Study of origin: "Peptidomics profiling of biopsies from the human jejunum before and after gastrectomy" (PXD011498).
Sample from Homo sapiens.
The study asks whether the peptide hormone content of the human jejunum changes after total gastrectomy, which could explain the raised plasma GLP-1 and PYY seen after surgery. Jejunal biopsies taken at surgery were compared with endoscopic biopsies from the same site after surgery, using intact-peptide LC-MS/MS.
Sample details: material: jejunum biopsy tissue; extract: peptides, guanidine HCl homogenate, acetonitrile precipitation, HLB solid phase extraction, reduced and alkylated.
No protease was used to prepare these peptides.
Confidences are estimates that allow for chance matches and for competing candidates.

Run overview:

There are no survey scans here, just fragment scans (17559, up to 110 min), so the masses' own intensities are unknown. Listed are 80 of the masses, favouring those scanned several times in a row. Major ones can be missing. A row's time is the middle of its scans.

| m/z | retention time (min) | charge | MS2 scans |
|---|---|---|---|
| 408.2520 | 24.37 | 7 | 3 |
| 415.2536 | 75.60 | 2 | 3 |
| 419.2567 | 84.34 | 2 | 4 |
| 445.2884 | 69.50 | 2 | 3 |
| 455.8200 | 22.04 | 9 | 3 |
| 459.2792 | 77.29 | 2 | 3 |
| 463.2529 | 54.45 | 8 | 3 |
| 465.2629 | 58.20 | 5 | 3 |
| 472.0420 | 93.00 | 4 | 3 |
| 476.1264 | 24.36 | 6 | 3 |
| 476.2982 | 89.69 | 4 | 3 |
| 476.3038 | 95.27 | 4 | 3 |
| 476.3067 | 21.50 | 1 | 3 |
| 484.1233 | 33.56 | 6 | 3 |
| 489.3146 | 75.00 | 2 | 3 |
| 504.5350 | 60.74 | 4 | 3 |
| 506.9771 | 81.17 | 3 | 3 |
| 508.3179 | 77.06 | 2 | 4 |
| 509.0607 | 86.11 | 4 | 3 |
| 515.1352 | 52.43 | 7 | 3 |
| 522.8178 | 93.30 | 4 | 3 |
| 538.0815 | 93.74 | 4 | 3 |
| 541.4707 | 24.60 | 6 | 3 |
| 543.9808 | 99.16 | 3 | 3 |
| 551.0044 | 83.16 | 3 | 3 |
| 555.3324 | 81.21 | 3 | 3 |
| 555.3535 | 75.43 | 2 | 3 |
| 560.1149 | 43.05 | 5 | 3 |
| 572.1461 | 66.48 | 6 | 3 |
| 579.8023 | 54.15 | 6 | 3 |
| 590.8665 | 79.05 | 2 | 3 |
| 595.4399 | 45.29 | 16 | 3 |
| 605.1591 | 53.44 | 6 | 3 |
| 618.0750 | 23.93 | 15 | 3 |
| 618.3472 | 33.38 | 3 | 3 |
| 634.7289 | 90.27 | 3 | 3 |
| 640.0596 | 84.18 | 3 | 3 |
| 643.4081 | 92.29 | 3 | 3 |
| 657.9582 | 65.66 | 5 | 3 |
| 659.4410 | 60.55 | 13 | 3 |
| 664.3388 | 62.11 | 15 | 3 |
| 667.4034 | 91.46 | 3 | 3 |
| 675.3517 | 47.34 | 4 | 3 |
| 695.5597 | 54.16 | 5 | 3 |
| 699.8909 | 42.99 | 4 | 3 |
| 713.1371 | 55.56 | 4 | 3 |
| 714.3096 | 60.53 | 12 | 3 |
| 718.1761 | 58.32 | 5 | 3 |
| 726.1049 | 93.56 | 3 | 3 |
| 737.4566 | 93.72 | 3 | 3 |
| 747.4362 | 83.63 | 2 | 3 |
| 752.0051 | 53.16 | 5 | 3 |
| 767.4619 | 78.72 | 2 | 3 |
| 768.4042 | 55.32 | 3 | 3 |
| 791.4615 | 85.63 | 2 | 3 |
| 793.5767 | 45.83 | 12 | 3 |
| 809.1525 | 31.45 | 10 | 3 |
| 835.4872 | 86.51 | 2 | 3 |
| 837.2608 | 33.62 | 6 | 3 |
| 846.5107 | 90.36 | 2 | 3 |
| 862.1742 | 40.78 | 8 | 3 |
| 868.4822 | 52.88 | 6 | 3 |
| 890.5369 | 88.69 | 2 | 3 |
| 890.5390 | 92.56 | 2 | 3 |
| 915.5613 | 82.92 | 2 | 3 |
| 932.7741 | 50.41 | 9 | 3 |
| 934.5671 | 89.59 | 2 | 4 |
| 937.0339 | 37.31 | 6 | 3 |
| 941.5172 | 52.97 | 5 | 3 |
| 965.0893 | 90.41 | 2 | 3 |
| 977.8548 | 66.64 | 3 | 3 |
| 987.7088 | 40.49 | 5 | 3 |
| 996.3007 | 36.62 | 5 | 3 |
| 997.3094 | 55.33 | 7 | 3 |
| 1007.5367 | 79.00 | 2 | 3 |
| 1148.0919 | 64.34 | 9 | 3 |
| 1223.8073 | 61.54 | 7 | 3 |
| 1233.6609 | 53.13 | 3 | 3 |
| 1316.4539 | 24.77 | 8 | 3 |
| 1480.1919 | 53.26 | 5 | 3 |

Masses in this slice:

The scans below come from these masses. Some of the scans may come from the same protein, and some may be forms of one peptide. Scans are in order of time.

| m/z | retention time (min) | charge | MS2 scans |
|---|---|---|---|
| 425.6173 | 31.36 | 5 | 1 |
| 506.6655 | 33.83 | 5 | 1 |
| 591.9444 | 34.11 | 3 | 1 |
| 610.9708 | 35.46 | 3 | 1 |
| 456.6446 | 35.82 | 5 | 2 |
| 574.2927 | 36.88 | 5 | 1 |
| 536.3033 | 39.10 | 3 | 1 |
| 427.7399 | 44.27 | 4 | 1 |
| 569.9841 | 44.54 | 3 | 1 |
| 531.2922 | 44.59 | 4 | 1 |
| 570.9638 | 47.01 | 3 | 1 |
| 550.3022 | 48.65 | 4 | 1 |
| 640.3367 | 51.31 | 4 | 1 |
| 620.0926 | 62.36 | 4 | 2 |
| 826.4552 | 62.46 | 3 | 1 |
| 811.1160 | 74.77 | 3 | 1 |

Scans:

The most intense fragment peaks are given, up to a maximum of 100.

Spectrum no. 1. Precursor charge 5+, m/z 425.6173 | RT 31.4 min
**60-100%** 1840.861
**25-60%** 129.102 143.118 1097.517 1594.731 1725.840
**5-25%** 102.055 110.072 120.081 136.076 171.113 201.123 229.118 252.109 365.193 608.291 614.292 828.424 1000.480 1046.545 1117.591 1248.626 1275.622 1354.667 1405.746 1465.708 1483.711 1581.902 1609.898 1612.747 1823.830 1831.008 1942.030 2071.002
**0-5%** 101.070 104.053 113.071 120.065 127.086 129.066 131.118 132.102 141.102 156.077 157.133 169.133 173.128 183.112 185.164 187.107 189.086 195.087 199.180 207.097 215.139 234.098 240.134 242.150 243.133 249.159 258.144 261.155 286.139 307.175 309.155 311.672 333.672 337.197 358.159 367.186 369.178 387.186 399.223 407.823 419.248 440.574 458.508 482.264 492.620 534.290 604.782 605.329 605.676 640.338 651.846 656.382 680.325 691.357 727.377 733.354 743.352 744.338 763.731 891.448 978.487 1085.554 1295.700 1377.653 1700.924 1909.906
Rank 1: LGLDLEEKEPGDHERAKST
Certainty: 0.99
Protein: Small integral membrane protein 24 (SMIM24, O75264)
Fragment matches: y(1)-H2O = 102.06, immonium H = 110.07, y(1) = 120.07, a(2) = 143.12, b(2) = 171.11, y(2)-H2O = 189.09, int LD-CO = 201.12, y(2) = 207.10, int LE-CO = 215.14, int LD = 229.12, int EK-H2O = 240.13, int LE = 243.13, int EK = 258.14, int GLD = 286.14, int DLE = 358.16, int EEK-H2O = 369.18, int EEK = 387.19, b(4) = 399.22, y(11)-H2O++ = 604.78, y(16)+++ = 614.29, y(13)-H2O++ = 733.35, y(7) = 828.42, y(9) = 1000.48, y(12) = 1354.67, y(13)-H2O = 1465.71, y(13) = 1483.71, y(14)-H2O = 1594.73, y(14) = 1612.75, y(15) = 1725.84, y(16)-NH3 = 1823.83, y(16) = 1840.86
Apparently also in the isolation window: HGGLINKKC[Carbamidomethyl]YEMASHLRRSQY (6+), giving b(2) = 195.09, b(3) = 252.11, b(4) = 365.19, y(8) = 1046.55, y(9) = 1117.59, y(10) = 1248.63, y(16) = 2071.00

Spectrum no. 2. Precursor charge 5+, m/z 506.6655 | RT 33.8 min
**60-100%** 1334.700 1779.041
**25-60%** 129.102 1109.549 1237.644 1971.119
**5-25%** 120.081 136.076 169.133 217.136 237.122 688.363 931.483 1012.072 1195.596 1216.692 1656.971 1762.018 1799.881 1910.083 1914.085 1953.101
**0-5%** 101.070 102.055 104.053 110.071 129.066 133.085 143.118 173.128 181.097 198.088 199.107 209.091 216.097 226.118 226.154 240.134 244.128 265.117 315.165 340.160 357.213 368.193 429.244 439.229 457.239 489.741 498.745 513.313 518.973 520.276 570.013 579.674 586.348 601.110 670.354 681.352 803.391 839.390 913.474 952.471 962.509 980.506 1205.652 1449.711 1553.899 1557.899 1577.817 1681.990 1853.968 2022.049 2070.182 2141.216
Rank 1: TYKDPAYLKDPKVC[Carbamidomethyl]NIRYRE
Certainty: 0.99
Protein: Small ribosomal subunit protein bS18m (MRPS18C, Q9Y3D5)
Fragment matches: immonium E = 102.06, immonium Y = 136.08, a(2) = 237.12, b(2) = 265.12, int LKD = 357.21, int YLKD = 520.28, b(17)+++ = 688.36, b(7) = 839.39, b(8) = 952.47, y(8) = 1109.55, b(10) = 1195.60, y(9) = 1237.64, y(10) = 1334.70, y(11) = 1449.71, y(12) = 1577.82, y(14) = 1853.97, y(16) = 2022.05

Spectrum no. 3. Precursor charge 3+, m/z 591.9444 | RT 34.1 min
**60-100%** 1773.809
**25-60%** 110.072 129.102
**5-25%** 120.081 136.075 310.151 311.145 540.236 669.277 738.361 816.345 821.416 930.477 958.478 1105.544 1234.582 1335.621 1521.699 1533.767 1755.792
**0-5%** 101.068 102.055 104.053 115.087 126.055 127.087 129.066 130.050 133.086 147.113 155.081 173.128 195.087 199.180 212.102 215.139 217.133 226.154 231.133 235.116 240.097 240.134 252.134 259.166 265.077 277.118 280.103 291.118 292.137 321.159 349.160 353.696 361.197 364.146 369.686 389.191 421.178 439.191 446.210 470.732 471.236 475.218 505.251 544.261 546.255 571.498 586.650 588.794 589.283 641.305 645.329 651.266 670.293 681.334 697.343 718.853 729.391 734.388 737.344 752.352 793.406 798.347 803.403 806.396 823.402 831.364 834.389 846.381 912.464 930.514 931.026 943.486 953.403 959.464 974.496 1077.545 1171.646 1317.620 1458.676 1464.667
Rank 1: LSDRYVSHFETEGPH
Certainty: 0.99
Protein: Complement C4-A (C4A, P0C0L4) (or a close relative)
Fragment matches: immonium E = 102.06, immonium H = 110.07, immonium F = 120.08, immonium Y = 136.08, a(2) = 173.13, y(2)-H2O = 235.12, y(3) = 310.15, y(4)-H2O = 421.18, y(4) = 439.19, b(8)-H2O++ = 470.73, b(8)-NH3++ = 471.24, y(5) = 540.24, b(9)-H2O++ = 544.26, y(6)-H2O = 651.27, y(6) = 669.28, b(6) = 734.39, b(13)-H2O++ = 752.35, y(7)-H2O = 798.35, b(7)-H2O = 803.40, y(7) = 816.35, b(7) = 821.42, a(8) = 930.48, y(8) = 953.40, b(8) = 958.48, a(9) = 1077.55, b(9) = 1105.54, b(10) = 1234.58, b(11)-H2O = 1317.62, b(11) = 1335.62, y(12) = 1458.68, b(12) = 1464.67, b(13) = 1521.70, precursor = 1773.81

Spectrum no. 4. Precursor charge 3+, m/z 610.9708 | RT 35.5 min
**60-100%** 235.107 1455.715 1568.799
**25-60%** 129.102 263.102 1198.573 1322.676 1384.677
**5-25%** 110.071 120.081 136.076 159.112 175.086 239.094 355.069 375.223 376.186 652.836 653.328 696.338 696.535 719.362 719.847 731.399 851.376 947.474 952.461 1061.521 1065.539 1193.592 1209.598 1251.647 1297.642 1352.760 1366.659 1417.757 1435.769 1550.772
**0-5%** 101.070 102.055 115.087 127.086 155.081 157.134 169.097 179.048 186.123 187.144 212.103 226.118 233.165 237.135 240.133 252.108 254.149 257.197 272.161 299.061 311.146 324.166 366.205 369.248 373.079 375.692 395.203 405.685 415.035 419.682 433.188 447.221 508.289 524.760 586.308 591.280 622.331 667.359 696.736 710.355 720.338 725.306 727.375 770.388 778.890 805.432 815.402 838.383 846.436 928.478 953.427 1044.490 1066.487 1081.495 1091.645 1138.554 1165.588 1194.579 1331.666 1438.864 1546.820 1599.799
Rank 1: DFLASVHNTDNNKKLD
Certainty: 0.99
Protein: Monoacylglycerol lipase ABHD6 (ABHD6, Q9BV23)
Fragment matches: immonium H = 110.07, immonium F = 120.08, a(2) = 235.11, int VH = 237.14, int HN = 252.11, int LAS-H2O = 254.15, int KK = 257.20, b(2) = 263.10, int LAS = 272.16, int SVH = 324.17, y(6)++ = 366.21, y(3) = 375.22, b(3) = 376.19, int ASVH = 395.20, b(4) = 447.22, y(10)-NH3++ = 591.28, y(13)-H2O++ = 719.36, y(6) = 731.40, b(7) = 770.39, y(7) = 846.44, y(8) = 947.47, y(9)-NH3 = 1044.49, y(9) = 1061.52, y(10) = 1198.57, y(11) = 1297.64, y(12)-H2O = 1366.66, y(12) = 1384.68, y(13) = 1455.72, y(14) = 1568.80

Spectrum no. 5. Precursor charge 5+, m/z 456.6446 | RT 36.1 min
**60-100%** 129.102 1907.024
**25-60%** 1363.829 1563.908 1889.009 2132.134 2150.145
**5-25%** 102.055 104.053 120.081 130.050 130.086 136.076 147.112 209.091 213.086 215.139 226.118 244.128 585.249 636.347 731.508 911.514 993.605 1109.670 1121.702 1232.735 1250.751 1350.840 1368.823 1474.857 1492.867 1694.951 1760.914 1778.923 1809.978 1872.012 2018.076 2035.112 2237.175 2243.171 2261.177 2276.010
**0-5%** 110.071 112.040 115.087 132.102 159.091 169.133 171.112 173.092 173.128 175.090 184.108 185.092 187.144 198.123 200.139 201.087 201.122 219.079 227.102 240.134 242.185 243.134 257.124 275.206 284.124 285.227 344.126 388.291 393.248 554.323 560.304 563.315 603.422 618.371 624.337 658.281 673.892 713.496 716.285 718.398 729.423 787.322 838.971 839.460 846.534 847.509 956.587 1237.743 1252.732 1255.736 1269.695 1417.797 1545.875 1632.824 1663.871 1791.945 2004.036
Rank 1: [Acetyl]-SDKPDMAEIEKFDKSKLKK
Certainty: 0.99
Protein: Thymosin beta-4 (TMSB4X, P62328)
Fragment matches: a(1) = 102.06, immonium M = 104.05, immonium F = 120.08, y(1)-H2O = 129.10, b(1) = 130.05, y(1)-NH3 = 130.09, y(1) = 147.11, int AE-CO = 173.09, int PD-CO = 185.09, int AE = 201.09, int PD = 213.09, int EI-CO = 215.14, b(4)-NH3++ = 227.10, int KL = 242.19, int EI = 243.13, int DK = 244.13, y(2) = 275.21, b(5)-H2O++ = 284.12, int PDM = 344.13, y(3) = 388.29, b(5) = 585.25, y(5) = 603.42, y(16)+++ = 636.35, y(6)-H2O = 713.50, b(6) = 716.29, y(6) = 731.51, b(7) = 787.32, y(14)-H2O++ = 838.97, y(14)-NH3++ = 839.46, y(7) = 846.53, y(8) = 993.61, y(9) = 1121.70, y(10)-H2O = 1232.74, y(10) = 1250.75, y(11) = 1363.83, y(12)-H2O = 1474.86, y(12) = 1492.87, y(13)-H2O = 1545.88, y(13) = 1563.91, y(14) = 1694.95, y(15)-H2O = 1791.95, y(15) = 1809.98, y(16)-H2O = 1889.01, y(16) = 1907.02, y(17)-NH3 = 2018.08, y(17) = 2035.11, y(18)-H2O = 2132.13, y(18) = 2150.15

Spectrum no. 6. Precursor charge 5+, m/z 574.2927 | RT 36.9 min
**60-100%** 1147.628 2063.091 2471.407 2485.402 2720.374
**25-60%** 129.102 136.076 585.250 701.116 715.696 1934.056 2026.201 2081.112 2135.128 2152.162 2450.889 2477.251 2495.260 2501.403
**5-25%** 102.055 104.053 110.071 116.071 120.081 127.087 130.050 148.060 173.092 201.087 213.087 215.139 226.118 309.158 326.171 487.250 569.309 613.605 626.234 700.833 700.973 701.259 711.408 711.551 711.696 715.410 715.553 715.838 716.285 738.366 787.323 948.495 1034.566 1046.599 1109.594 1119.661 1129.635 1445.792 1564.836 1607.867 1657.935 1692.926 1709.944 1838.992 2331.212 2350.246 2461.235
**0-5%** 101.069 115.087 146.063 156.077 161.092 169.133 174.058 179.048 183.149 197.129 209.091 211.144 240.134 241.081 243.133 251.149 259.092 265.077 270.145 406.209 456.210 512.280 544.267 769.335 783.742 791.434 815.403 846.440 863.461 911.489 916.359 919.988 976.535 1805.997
Relative to scan 5, this peptide measures about 588.24 Da heavier. Shared peaks include scan 5's b(1), b(5), b(6) and b(7). Moved by the same mass: scan 5's y(2) to 863.46 (y(7) here), y(3) to 976.54 (y(8) here), y(9) to 1709.94 (y(14) here), y(10) to 1838.99 (y(15) here), y(12) to 2081.11 (y(17) here).
Rank 1: [Acetyl]-SDKPDMAEIEKFDKSKLKKTETQE
Certainty: 0.99
Protein: Thymosin beta-4 (TMSB4X, P62328)
Fragment matches: immonium Q = 101.07, a(1) = 102.06, immonium M = 104.05, immonium F = 120.08, b(1) = 130.05, y(1) = 148.06, int AE-CO = 173.09, int AE = 201.09, int PD = 213.09, int EI-CO = 215.14, int EI = 243.13, y(2)-NH3 = 259.09, int DKPD = 456.21, b(5) = 585.25, b(18)+++ = 711.70, b(6) = 716.29, b(7) = 787.32, y(13)++ = 791.43, y(7) = 863.46, y(15)-NH3++ = 911.49, b(8) = 916.36, y(15)++ = 919.99, y(8) = 976.54, y(13)-NH3 = 1564.84, y(14)-NH3 = 1692.93, y(14) = 1709.94, y(15) = 1838.99, y(16)-H2O = 1934.06, y(17)-H2O = 2063.09, y(17) = 2081.11, y(18)-NH3 = 2135.13, y(18) = 2152.16, y(21)-H2O = 2477.25, y(21) = 2495.26, b(23) = 2720.37

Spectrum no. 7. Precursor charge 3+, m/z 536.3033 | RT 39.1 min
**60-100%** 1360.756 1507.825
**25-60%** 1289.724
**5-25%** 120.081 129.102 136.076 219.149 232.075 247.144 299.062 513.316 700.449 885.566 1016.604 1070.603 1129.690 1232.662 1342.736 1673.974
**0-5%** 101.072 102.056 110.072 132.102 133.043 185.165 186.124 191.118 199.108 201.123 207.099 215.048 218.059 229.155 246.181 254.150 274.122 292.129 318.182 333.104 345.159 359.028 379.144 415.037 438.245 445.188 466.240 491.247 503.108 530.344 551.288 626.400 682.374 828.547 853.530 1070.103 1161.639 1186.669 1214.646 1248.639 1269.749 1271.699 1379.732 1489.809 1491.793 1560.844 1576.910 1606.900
Rank 1: VFAC[Carbamidomethyl]LMGKGLNRIK
Certainty: 0.99
Protein: Plastin-1 (PLS1, Q14651)
Fragment matches: immonium F = 120.08, y(1)-H2O = 129.10, immonium C(cam) = 133.04, int GK = 186.12, a(2) = 219.15, int AC[Carbamidomethyl] = 232.08, b(2) = 247.14, int C[Carbamidomethyl]L = 274.12, b(3) = 318.18, int AC[Carbamidomethyl]L = 345.16, int FAC[Carbamidomethyl] = 379.14, y(4)-NH3 = 513.32, y(4) = 530.34, y(5)-NH3 = 626.40, y(6) = 700.45, y(7) = 828.55, y(8) = 885.57, y(9) = 1016.60, y(10) = 1129.69, y(11) = 1289.72, y(12) = 1360.76, y(13) = 1507.83, precursor = 1606.90

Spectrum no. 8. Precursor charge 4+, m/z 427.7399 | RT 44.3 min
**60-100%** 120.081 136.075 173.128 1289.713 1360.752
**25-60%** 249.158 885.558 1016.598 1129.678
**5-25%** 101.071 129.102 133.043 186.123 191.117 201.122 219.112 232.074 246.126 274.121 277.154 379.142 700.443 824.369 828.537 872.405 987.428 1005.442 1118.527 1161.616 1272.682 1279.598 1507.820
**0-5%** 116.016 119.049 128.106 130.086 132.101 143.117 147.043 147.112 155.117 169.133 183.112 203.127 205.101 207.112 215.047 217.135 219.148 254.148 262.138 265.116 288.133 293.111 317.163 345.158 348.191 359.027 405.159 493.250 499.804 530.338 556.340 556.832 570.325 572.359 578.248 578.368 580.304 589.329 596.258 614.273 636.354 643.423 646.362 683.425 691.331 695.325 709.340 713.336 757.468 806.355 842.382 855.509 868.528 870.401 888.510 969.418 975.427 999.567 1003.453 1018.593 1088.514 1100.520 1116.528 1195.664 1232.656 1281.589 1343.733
Relative to scan 7, this peptide measures about 101.04 Da heavier. Recurring here: that scan's y(6), y(7), y(8), y(9), y(10), y(11), y(12) and y(13). Moved by the same mass: scan 7's b(2) to 348.19 (b(3) here).
Rank 1: TVFAC[Carbamidomethyl]LMGKGLNRIK
Certainty: 0.99
Protein: Plastin-1 (PLS1, Q14651)
Fragment matches: immonium F = 120.08, y(1)-H2O = 129.10, y(1)-NH3 = 130.09, immonium C(cam) = 133.04, y(1) = 147.11, a(2) = 173.13, b(2)-H2O = 183.11, int GK = 186.12, int FA-CO = 191.12, b(2) = 201.12, int FA = 219.11, int AC[Carbamidomethyl] = 232.07, int C[Carbamidomethyl]L-CO = 246.13, int C[Carbamidomethyl]L = 274.12, int MGK = 317.16, int AC[Carbamidomethyl]L = 345.16, b(3) = 348.19, int FAC[Carbamidomethyl] = 379.14, int C[Carbamidomethyl]LM = 405.16, y(4) = 530.34, y(10)-NH3++ = 556.83, y(5) = 643.42, y(6) = 700.44, y(7) = 828.54, y(8)-NH3 = 868.53, y(8) = 885.56, y(9)-NH3 = 999.57, y(9) = 1016.60, y(10) = 1129.68, y(11)-NH3 = 1272.68, y(11) = 1289.71, y(12)-NH3 = 1343.73, y(12) = 1360.75, y(13) = 1507.82

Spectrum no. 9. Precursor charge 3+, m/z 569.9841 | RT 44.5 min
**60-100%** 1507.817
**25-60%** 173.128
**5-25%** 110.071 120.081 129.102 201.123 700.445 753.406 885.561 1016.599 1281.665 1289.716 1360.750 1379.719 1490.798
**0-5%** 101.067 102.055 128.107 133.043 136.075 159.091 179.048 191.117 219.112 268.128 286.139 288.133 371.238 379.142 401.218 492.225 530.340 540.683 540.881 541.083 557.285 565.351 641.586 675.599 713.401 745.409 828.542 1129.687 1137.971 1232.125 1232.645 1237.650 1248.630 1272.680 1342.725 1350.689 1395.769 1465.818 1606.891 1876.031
The same neutral mass as scan 8, in a different charge state and at about the same time. Shared peaks include scan 8's y(6), y(7), y(8), y(9), y(10), y(11), y(12) and y(13).
Rank 1: TVFAC[Carbamidomethyl]LMGKGLNRIK
Certainty: 0.99
Protein: Plastin-1 (PLS1, Q14651)
Fragment matches: immonium F = 120.08, y(1)-H2O = 129.10, immonium C(cam) = 133.04, a(2) = 173.13, int FA-CO = 191.12, b(2) = 201.12, int FA = 219.11, int FAC[Carbamidomethyl] = 379.14, b(4)-H2O = 401.22, int FAC[Carbamidomethyl]L = 492.23, y(4) = 530.34, y(10)++ = 565.35, y(6) = 700.45, y(7) = 828.54, y(8) = 885.56, y(9) = 1016.60, y(10) = 1129.69, y(11)-NH3 = 1272.68, y(11) = 1289.72, y(12) = 1360.75, y(13)-NH3 = 1490.80, y(13) = 1507.82, y(14) = 1606.89

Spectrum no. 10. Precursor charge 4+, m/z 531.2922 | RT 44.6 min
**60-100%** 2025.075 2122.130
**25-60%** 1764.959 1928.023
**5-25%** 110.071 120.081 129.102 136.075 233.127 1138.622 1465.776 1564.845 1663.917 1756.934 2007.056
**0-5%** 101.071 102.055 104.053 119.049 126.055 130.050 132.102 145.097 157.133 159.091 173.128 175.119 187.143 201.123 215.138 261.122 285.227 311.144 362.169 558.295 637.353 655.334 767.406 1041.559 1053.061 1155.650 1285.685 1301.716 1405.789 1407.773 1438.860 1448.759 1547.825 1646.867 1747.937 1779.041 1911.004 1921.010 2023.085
Rank 1: PPYTVVYFPVRGRC[Carbamidomethyl]AALR
Certainty: 0.90
Protein: Glutathione S-transferase P (GSTP1, P09211)
Fragment matches: immonium F = 120.08, immonium Y = 136.08, int TV-CO = 173.13, y(1) = 175.12, int TV = 201.12, int PY-CO = 233.13, int PY = 261.12, int PYT = 362.17, b(5) = 558.30, y(9)-NH3 = 1041.56, y(10)-NH3 = 1138.62, y(10) = 1155.65, y(11)-NH3 = 1285.69, y(12)-NH3 = 1448.76, y(12) = 1465.78, y(13)-NH3 = 1547.83, y(13) = 1564.85, y(14) = 1663.92, y(15)-NH3 = 1747.94, y(15) = 1764.96, y(16)-NH3 = 1911.00, y(16) = 1928.02, y(17)-H2O = 2007.06, y(17) = 2025.08, precursor = 2122.13

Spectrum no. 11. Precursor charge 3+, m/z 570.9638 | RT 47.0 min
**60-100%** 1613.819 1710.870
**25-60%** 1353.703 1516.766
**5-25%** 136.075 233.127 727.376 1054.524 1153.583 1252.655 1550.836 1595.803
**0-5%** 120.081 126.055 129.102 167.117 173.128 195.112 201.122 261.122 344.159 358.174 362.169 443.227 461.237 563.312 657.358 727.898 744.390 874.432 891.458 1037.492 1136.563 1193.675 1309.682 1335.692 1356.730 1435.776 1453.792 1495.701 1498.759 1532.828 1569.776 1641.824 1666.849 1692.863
Against scan 10, the neutral mass is about 411.27 Da lighter. Moved by the same mass: that scan's y(10) to 744.39 (y(6) here), y(12) to 1054.52 (y(8) here), y(13) to 1153.58 (y(9) here), y(14) to 1252.66 (y(10) here), y(15) to 1353.70 (y(11) here).
Rank 1: PPYTVVYFPVRGRC[Carbamidomethyl]
Certainty: 0.99
Protein: Glutathione S-transferase P (GSTP1, P09211)
Fragment matches: immonium F = 120.08, immonium Y = 136.08, a(2) = 167.12, int TV-CO = 173.13, b(2) = 195.11, int TV = 201.12, int PY-CO = 233.13, int PY = 261.12, int PYT-H2O = 344.16, b(3) = 358.17, int PYT = 362.17, int PYTV = 461.24, b(6) = 657.36, y(6) = 744.39, y(7)-NH3 = 874.43, y(7) = 891.46, y(8)-NH3 = 1037.49, y(8) = 1054.52, y(9)-NH3 = 1136.56, y(9) = 1153.58, y(10) = 1252.66, y(11)-H2O = 1335.69, y(11) = 1353.70, y(12)-H2O = 1498.76, y(12) = 1516.77, b(13) = 1532.83, y(13)-H2O = 1595.80, y(13) = 1613.82, precursor = 1710.87

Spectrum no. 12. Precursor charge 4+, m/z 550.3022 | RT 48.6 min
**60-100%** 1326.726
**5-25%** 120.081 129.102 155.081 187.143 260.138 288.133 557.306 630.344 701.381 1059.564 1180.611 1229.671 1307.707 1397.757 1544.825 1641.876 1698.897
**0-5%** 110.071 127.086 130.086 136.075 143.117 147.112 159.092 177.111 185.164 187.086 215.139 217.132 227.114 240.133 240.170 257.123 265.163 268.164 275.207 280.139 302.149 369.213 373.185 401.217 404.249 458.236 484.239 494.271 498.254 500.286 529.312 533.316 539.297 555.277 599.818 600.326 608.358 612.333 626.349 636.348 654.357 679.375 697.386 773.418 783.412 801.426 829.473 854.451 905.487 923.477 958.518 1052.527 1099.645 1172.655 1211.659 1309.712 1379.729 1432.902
Rank 1: TWLVGPFAPGITEKAPEEKK
Certainty: 0.99
Protein: Perilipin-3 (PLIN3, O60664)
Fragment matches: immonium F = 120.08, int GP-CO = 127.09, y(1)-H2O = 129.10, y(1)-NH3 = 130.09, y(1) = 147.11, int GP = 155.08, immonium W = 159.09, int IT-CO = 187.14, int IT = 215.14, a(2) = 260.14, int PGI = 268.16, y(2) = 275.21, b(2) = 288.13, int GPF = 302.15, int PGIT = 369.21, int GPFA = 373.19, b(3) = 401.22, y(3) = 404.25, int PEEK = 484.24, int PGITE = 498.25, b(4) = 500.29, a(5) = 529.31, b(5)-H2O = 539.30, b(5) = 557.31, y(5)-H2O = 612.33, int PGITEK = 626.35, y(5) = 630.34, b(6)-H2O = 636.35, b(6) = 654.36, y(6) = 701.38, b(7)-H2O = 783.41, b(7) = 801.43, y(7) = 829.47, b(8)-H2O = 854.45, y(8) = 958.52, y(9) = 1059.56, y(10) = 1172.66, y(11)-H2O = 1211.66, y(11) = 1229.67, y(12) = 1326.73, y(13) = 1397.76, y(14) = 1544.83, y(15) = 1641.88, y(16) = 1698.90

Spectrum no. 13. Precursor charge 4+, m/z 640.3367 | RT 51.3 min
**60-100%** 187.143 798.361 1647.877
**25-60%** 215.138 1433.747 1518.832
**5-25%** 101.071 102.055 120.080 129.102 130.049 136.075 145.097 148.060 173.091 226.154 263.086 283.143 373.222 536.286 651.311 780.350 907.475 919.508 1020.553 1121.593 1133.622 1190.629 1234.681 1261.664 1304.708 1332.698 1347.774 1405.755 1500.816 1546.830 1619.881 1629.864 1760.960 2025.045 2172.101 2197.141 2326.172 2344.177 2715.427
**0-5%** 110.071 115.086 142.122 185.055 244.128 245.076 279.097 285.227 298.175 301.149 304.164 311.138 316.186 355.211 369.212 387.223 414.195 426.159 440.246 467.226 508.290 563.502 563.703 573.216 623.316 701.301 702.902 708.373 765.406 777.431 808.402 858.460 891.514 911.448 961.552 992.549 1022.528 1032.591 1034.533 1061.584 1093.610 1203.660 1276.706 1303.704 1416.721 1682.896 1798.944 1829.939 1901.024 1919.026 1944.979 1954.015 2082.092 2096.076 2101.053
Rank 1: TITAAGVDHRVILGNELPKFYDE
Certainty: 0.99
Protein: Proteasome subunit beta type-9 (PSMB9, P28065)
Fragment matches: immonium E = 102.06, immonium H = 110.07, immonium F = 120.08, y(1)-H2O = 130.05, immonium Y = 136.08, int TA-CO = 145.10, y(1) = 148.06, int TA = 173.09, a(2) = 187.14, b(2) = 215.14, int PK = 226.15, int TAA = 244.13, y(2)-H2O = 245.08, y(2) = 263.09, int YD = 279.10, int FY-CO = 283.14, b(3)-H2O = 298.18, int TAAG = 301.15, int FY = 311.14, b(3) = 316.19, b(4)-H2O = 369.21, int PKF = 373.22, b(4) = 387.22, int LGNE = 414.20, b(5)-H2O = 440.25, int PKFY = 536.29, y(4) = 573.22, int PKFYD = 651.31, y(5) = 701.30, b(14)++ = 702.90, y(6)-H2O = 780.35, y(6) = 798.36, y(7) = 911.45, b(10) = 1022.53, a(11) = 1093.61, b(11) = 1121.59, b(12) = 1234.68, b(13) = 1347.77, b(15)-H2O = 1500.82, b(15) = 1518.83, a(16) = 1619.88, b(16)-H2O = 1629.86, b(16) = 1647.88, b(17) = 1760.96, y(15) = 1829.94, y(16) = 1944.98, y(18) = 2101.05, y(19) = 2172.10, y(21)-H2O = 2326.17, y(21) = 2344.18

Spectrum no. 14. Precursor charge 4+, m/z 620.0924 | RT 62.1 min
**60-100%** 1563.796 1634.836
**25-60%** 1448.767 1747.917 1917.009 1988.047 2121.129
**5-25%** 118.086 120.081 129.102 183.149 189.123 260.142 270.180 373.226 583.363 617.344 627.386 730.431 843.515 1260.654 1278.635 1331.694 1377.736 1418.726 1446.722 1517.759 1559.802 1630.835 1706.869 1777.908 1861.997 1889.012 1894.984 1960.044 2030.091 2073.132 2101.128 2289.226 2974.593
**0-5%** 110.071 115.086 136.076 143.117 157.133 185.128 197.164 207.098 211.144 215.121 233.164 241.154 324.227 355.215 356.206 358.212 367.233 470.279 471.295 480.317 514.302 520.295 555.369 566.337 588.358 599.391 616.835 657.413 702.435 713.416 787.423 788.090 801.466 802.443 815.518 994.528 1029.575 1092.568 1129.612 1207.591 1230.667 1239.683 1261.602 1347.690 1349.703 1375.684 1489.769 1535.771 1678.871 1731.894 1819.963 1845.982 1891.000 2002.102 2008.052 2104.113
Rank 1: MKLPIFIADAFTARAFRGNPAAV
Certainty: 0.99
Protein: Phenazine biosynthesis-like domain-containing protein (PBLD, P30039)
Fragment matches: y(1) = 118.09, immonium F = 120.08, int IA-CO = 157.13, int LP-CO = 183.15, int IA = 185.13, y(2) = 189.12, int LP = 211.14, b(2) = 260.14, int LPI = 324.23, b(3)-H2O = 355.22, int PIF = 358.21, b(3) = 373.23, b(4) = 470.28, int LPIF = 471.30, a(5) = 555.37, b(5)-NH3 = 566.34, b(5) = 583.36, a(6) = 702.44, b(6) = 730.43, b(22)+++ = 787.42, a(7) = 815.52, b(7) = 843.52, b(9) = 1029.58, y(11) = 1129.61, y(12) = 1230.67, b(12)-NH3 = 1331.69, y(13) = 1377.74, y(14) = 1448.77, y(15) = 1563.80, y(16) = 1634.84, y(17) = 1747.92, y(18) = 1894.98, y(19) = 2008.05, b(19)-NH3 = 2104.11, b(19) = 2121.13, b(21) = 2289.23

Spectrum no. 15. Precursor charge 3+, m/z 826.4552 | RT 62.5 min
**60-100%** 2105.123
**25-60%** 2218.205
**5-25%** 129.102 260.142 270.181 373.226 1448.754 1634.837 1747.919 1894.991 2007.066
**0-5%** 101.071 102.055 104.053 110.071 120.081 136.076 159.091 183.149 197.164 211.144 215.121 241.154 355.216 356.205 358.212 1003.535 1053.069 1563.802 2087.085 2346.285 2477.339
Same neutral mass as scan 14, at another charge and at about the same time. The peaks in common include that scan's b(2), b(3), y(14), y(15), y(16), y(17) and y(18).
Rank 1: MKLPIFIADAFTARAFRGNPAAV
Certainty: 0.90
Protein: Phenazine biosynthesis-like domain-containing protein (PBLD, P30039)
Fragment matches: immonium M = 104.05, immonium F = 120.08, int LP-CO = 183.15, int LP = 211.14, b(2) = 260.14, b(3)-H2O = 355.22, b(3)-NH3 = 356.21, int PIF = 358.21, b(3) = 373.23, y(20)++ = 1053.07, y(14) = 1448.75, y(15) = 1563.80, y(16) = 1634.84, y(17) = 1747.92, y(18) = 1894.99, y(20)-H2O = 2087.09, y(20) = 2105.12, b(20) = 2218.21, y(22) = 2346.29, precursor = 2477.34

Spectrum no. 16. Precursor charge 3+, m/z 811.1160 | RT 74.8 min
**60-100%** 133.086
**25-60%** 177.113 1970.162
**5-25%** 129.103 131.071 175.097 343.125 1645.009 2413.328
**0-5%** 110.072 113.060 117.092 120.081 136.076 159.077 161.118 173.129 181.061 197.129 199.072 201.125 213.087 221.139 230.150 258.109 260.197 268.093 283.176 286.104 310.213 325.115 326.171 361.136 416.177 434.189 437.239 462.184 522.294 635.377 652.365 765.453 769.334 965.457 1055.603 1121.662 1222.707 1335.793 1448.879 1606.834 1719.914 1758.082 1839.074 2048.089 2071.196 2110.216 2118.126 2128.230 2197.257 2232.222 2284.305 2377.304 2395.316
Rank 1: [Acetyl]-SSSGTPDLPVLLTDLKIQYTKI
Certainty: 0.99
Protein: Aldehyde dehydrogenase 1A1 (ALDH1A1, P00352)
Fragment matches: immonium Y = 136.08, b(2)-H2O = 199.07, y(2) = 260.20, b(3)-H2O = 286.10, int LPV = 310.21, int PDL = 326.17, b(4)-H2O = 343.13, b(4) = 361.14, a(5) = 434.19, b(5) = 462.18, int PDLPV = 522.29, int PDLPVL = 635.38, y(5) = 652.37, y(6) = 765.45, b(8)-H2O = 769.33, b(10)-H2O = 965.46, y(19)-H2O++ = 1055.60, y(9) = 1121.66, y(10) = 1222.71, y(11) = 1335.79, y(12) = 1448.88, y(14) = 1645.01, y(15) = 1758.08, y(17) = 1970.16, y(18) = 2071.20, y(19)-H2O = 2110.22, y(19) = 2128.23, y(20)-H2O = 2197.26, y(21)-H2O = 2284.31

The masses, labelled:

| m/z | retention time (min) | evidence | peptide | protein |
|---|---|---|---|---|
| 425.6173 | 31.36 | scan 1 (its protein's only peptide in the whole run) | LGLDLEEKEPGDHERAKST | SMIM24 (rests on one peptide) |
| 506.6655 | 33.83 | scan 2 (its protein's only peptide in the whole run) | TYKDPAYLKDPKVC[Carbamidomethyl]NIRYRE | MRPS18C (rests on one peptide) |
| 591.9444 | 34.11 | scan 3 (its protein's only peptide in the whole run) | LSDRYVSHFETEGPH | C4A (or a close relative) (rests on one peptide) |
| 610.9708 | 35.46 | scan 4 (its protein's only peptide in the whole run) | DFLASVHNTDNNKKLD | ABHD6 (rests on one peptide) |
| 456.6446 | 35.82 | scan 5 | [Acetyl]-SDKPDMAEIEKFDKSKLKK | TMSB4X |
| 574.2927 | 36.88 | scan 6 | [Acetyl]-SDKPDMAEIEKFDKSKLKKTETQE | TMSB4X |
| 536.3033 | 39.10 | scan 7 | VFAC[Carbamidomethyl]LMGKGLNRIK | PLS1 |
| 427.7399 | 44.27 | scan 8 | TVFAC[Carbamidomethyl]LMGKGLNRIK | PLS1 |
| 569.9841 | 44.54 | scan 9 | TVFAC[Carbamidomethyl]LMGKGLNRIK | PLS1 |
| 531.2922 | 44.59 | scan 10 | PPYTVVYFPVRGRC[Carbamidomethyl]AALR | GSTP1 |
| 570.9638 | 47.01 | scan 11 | PPYTVVYFPVRGRC[Carbamidomethyl] | GSTP1 |
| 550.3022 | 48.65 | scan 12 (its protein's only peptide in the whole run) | TWLVGPFAPGITEKAPEEKK | PLIN3 (rests on one peptide) |
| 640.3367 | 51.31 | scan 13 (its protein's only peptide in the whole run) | TITAAGVDHRVILGNELPKFYDE | PSMB9 (rests on one peptide) |
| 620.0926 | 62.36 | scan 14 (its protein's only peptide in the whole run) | MKLPIFIADAFTARAFRGNPAAV | PBLD (rests on one peptide) |
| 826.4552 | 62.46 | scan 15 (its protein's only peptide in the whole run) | MKLPIFIADAFTARAFRGNPAAV | PBLD (rests on one peptide) |
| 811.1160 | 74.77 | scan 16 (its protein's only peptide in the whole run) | [Acetyl]-SSSGTPDLPVLLTDLKIQYTKI | ALDH1A1 (rests on one peptide) |

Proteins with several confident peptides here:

- Scans 5 and 6: 2 peptides of Thymosin beta-4 (TMSB4X, P62328). These scans cover residues 2-25 of its 44 residues.
- Scans 7, 8 and 9: 2 peptides of Plastin-1 (PLS1, Q14651). These scans cover residues 615-629 of its 629 residues.
- Scans 10 and 11: 2 peptides of Glutathione S-transferase P (GSTP1, P09211). These scans cover residues 2-19 of its 210 residues.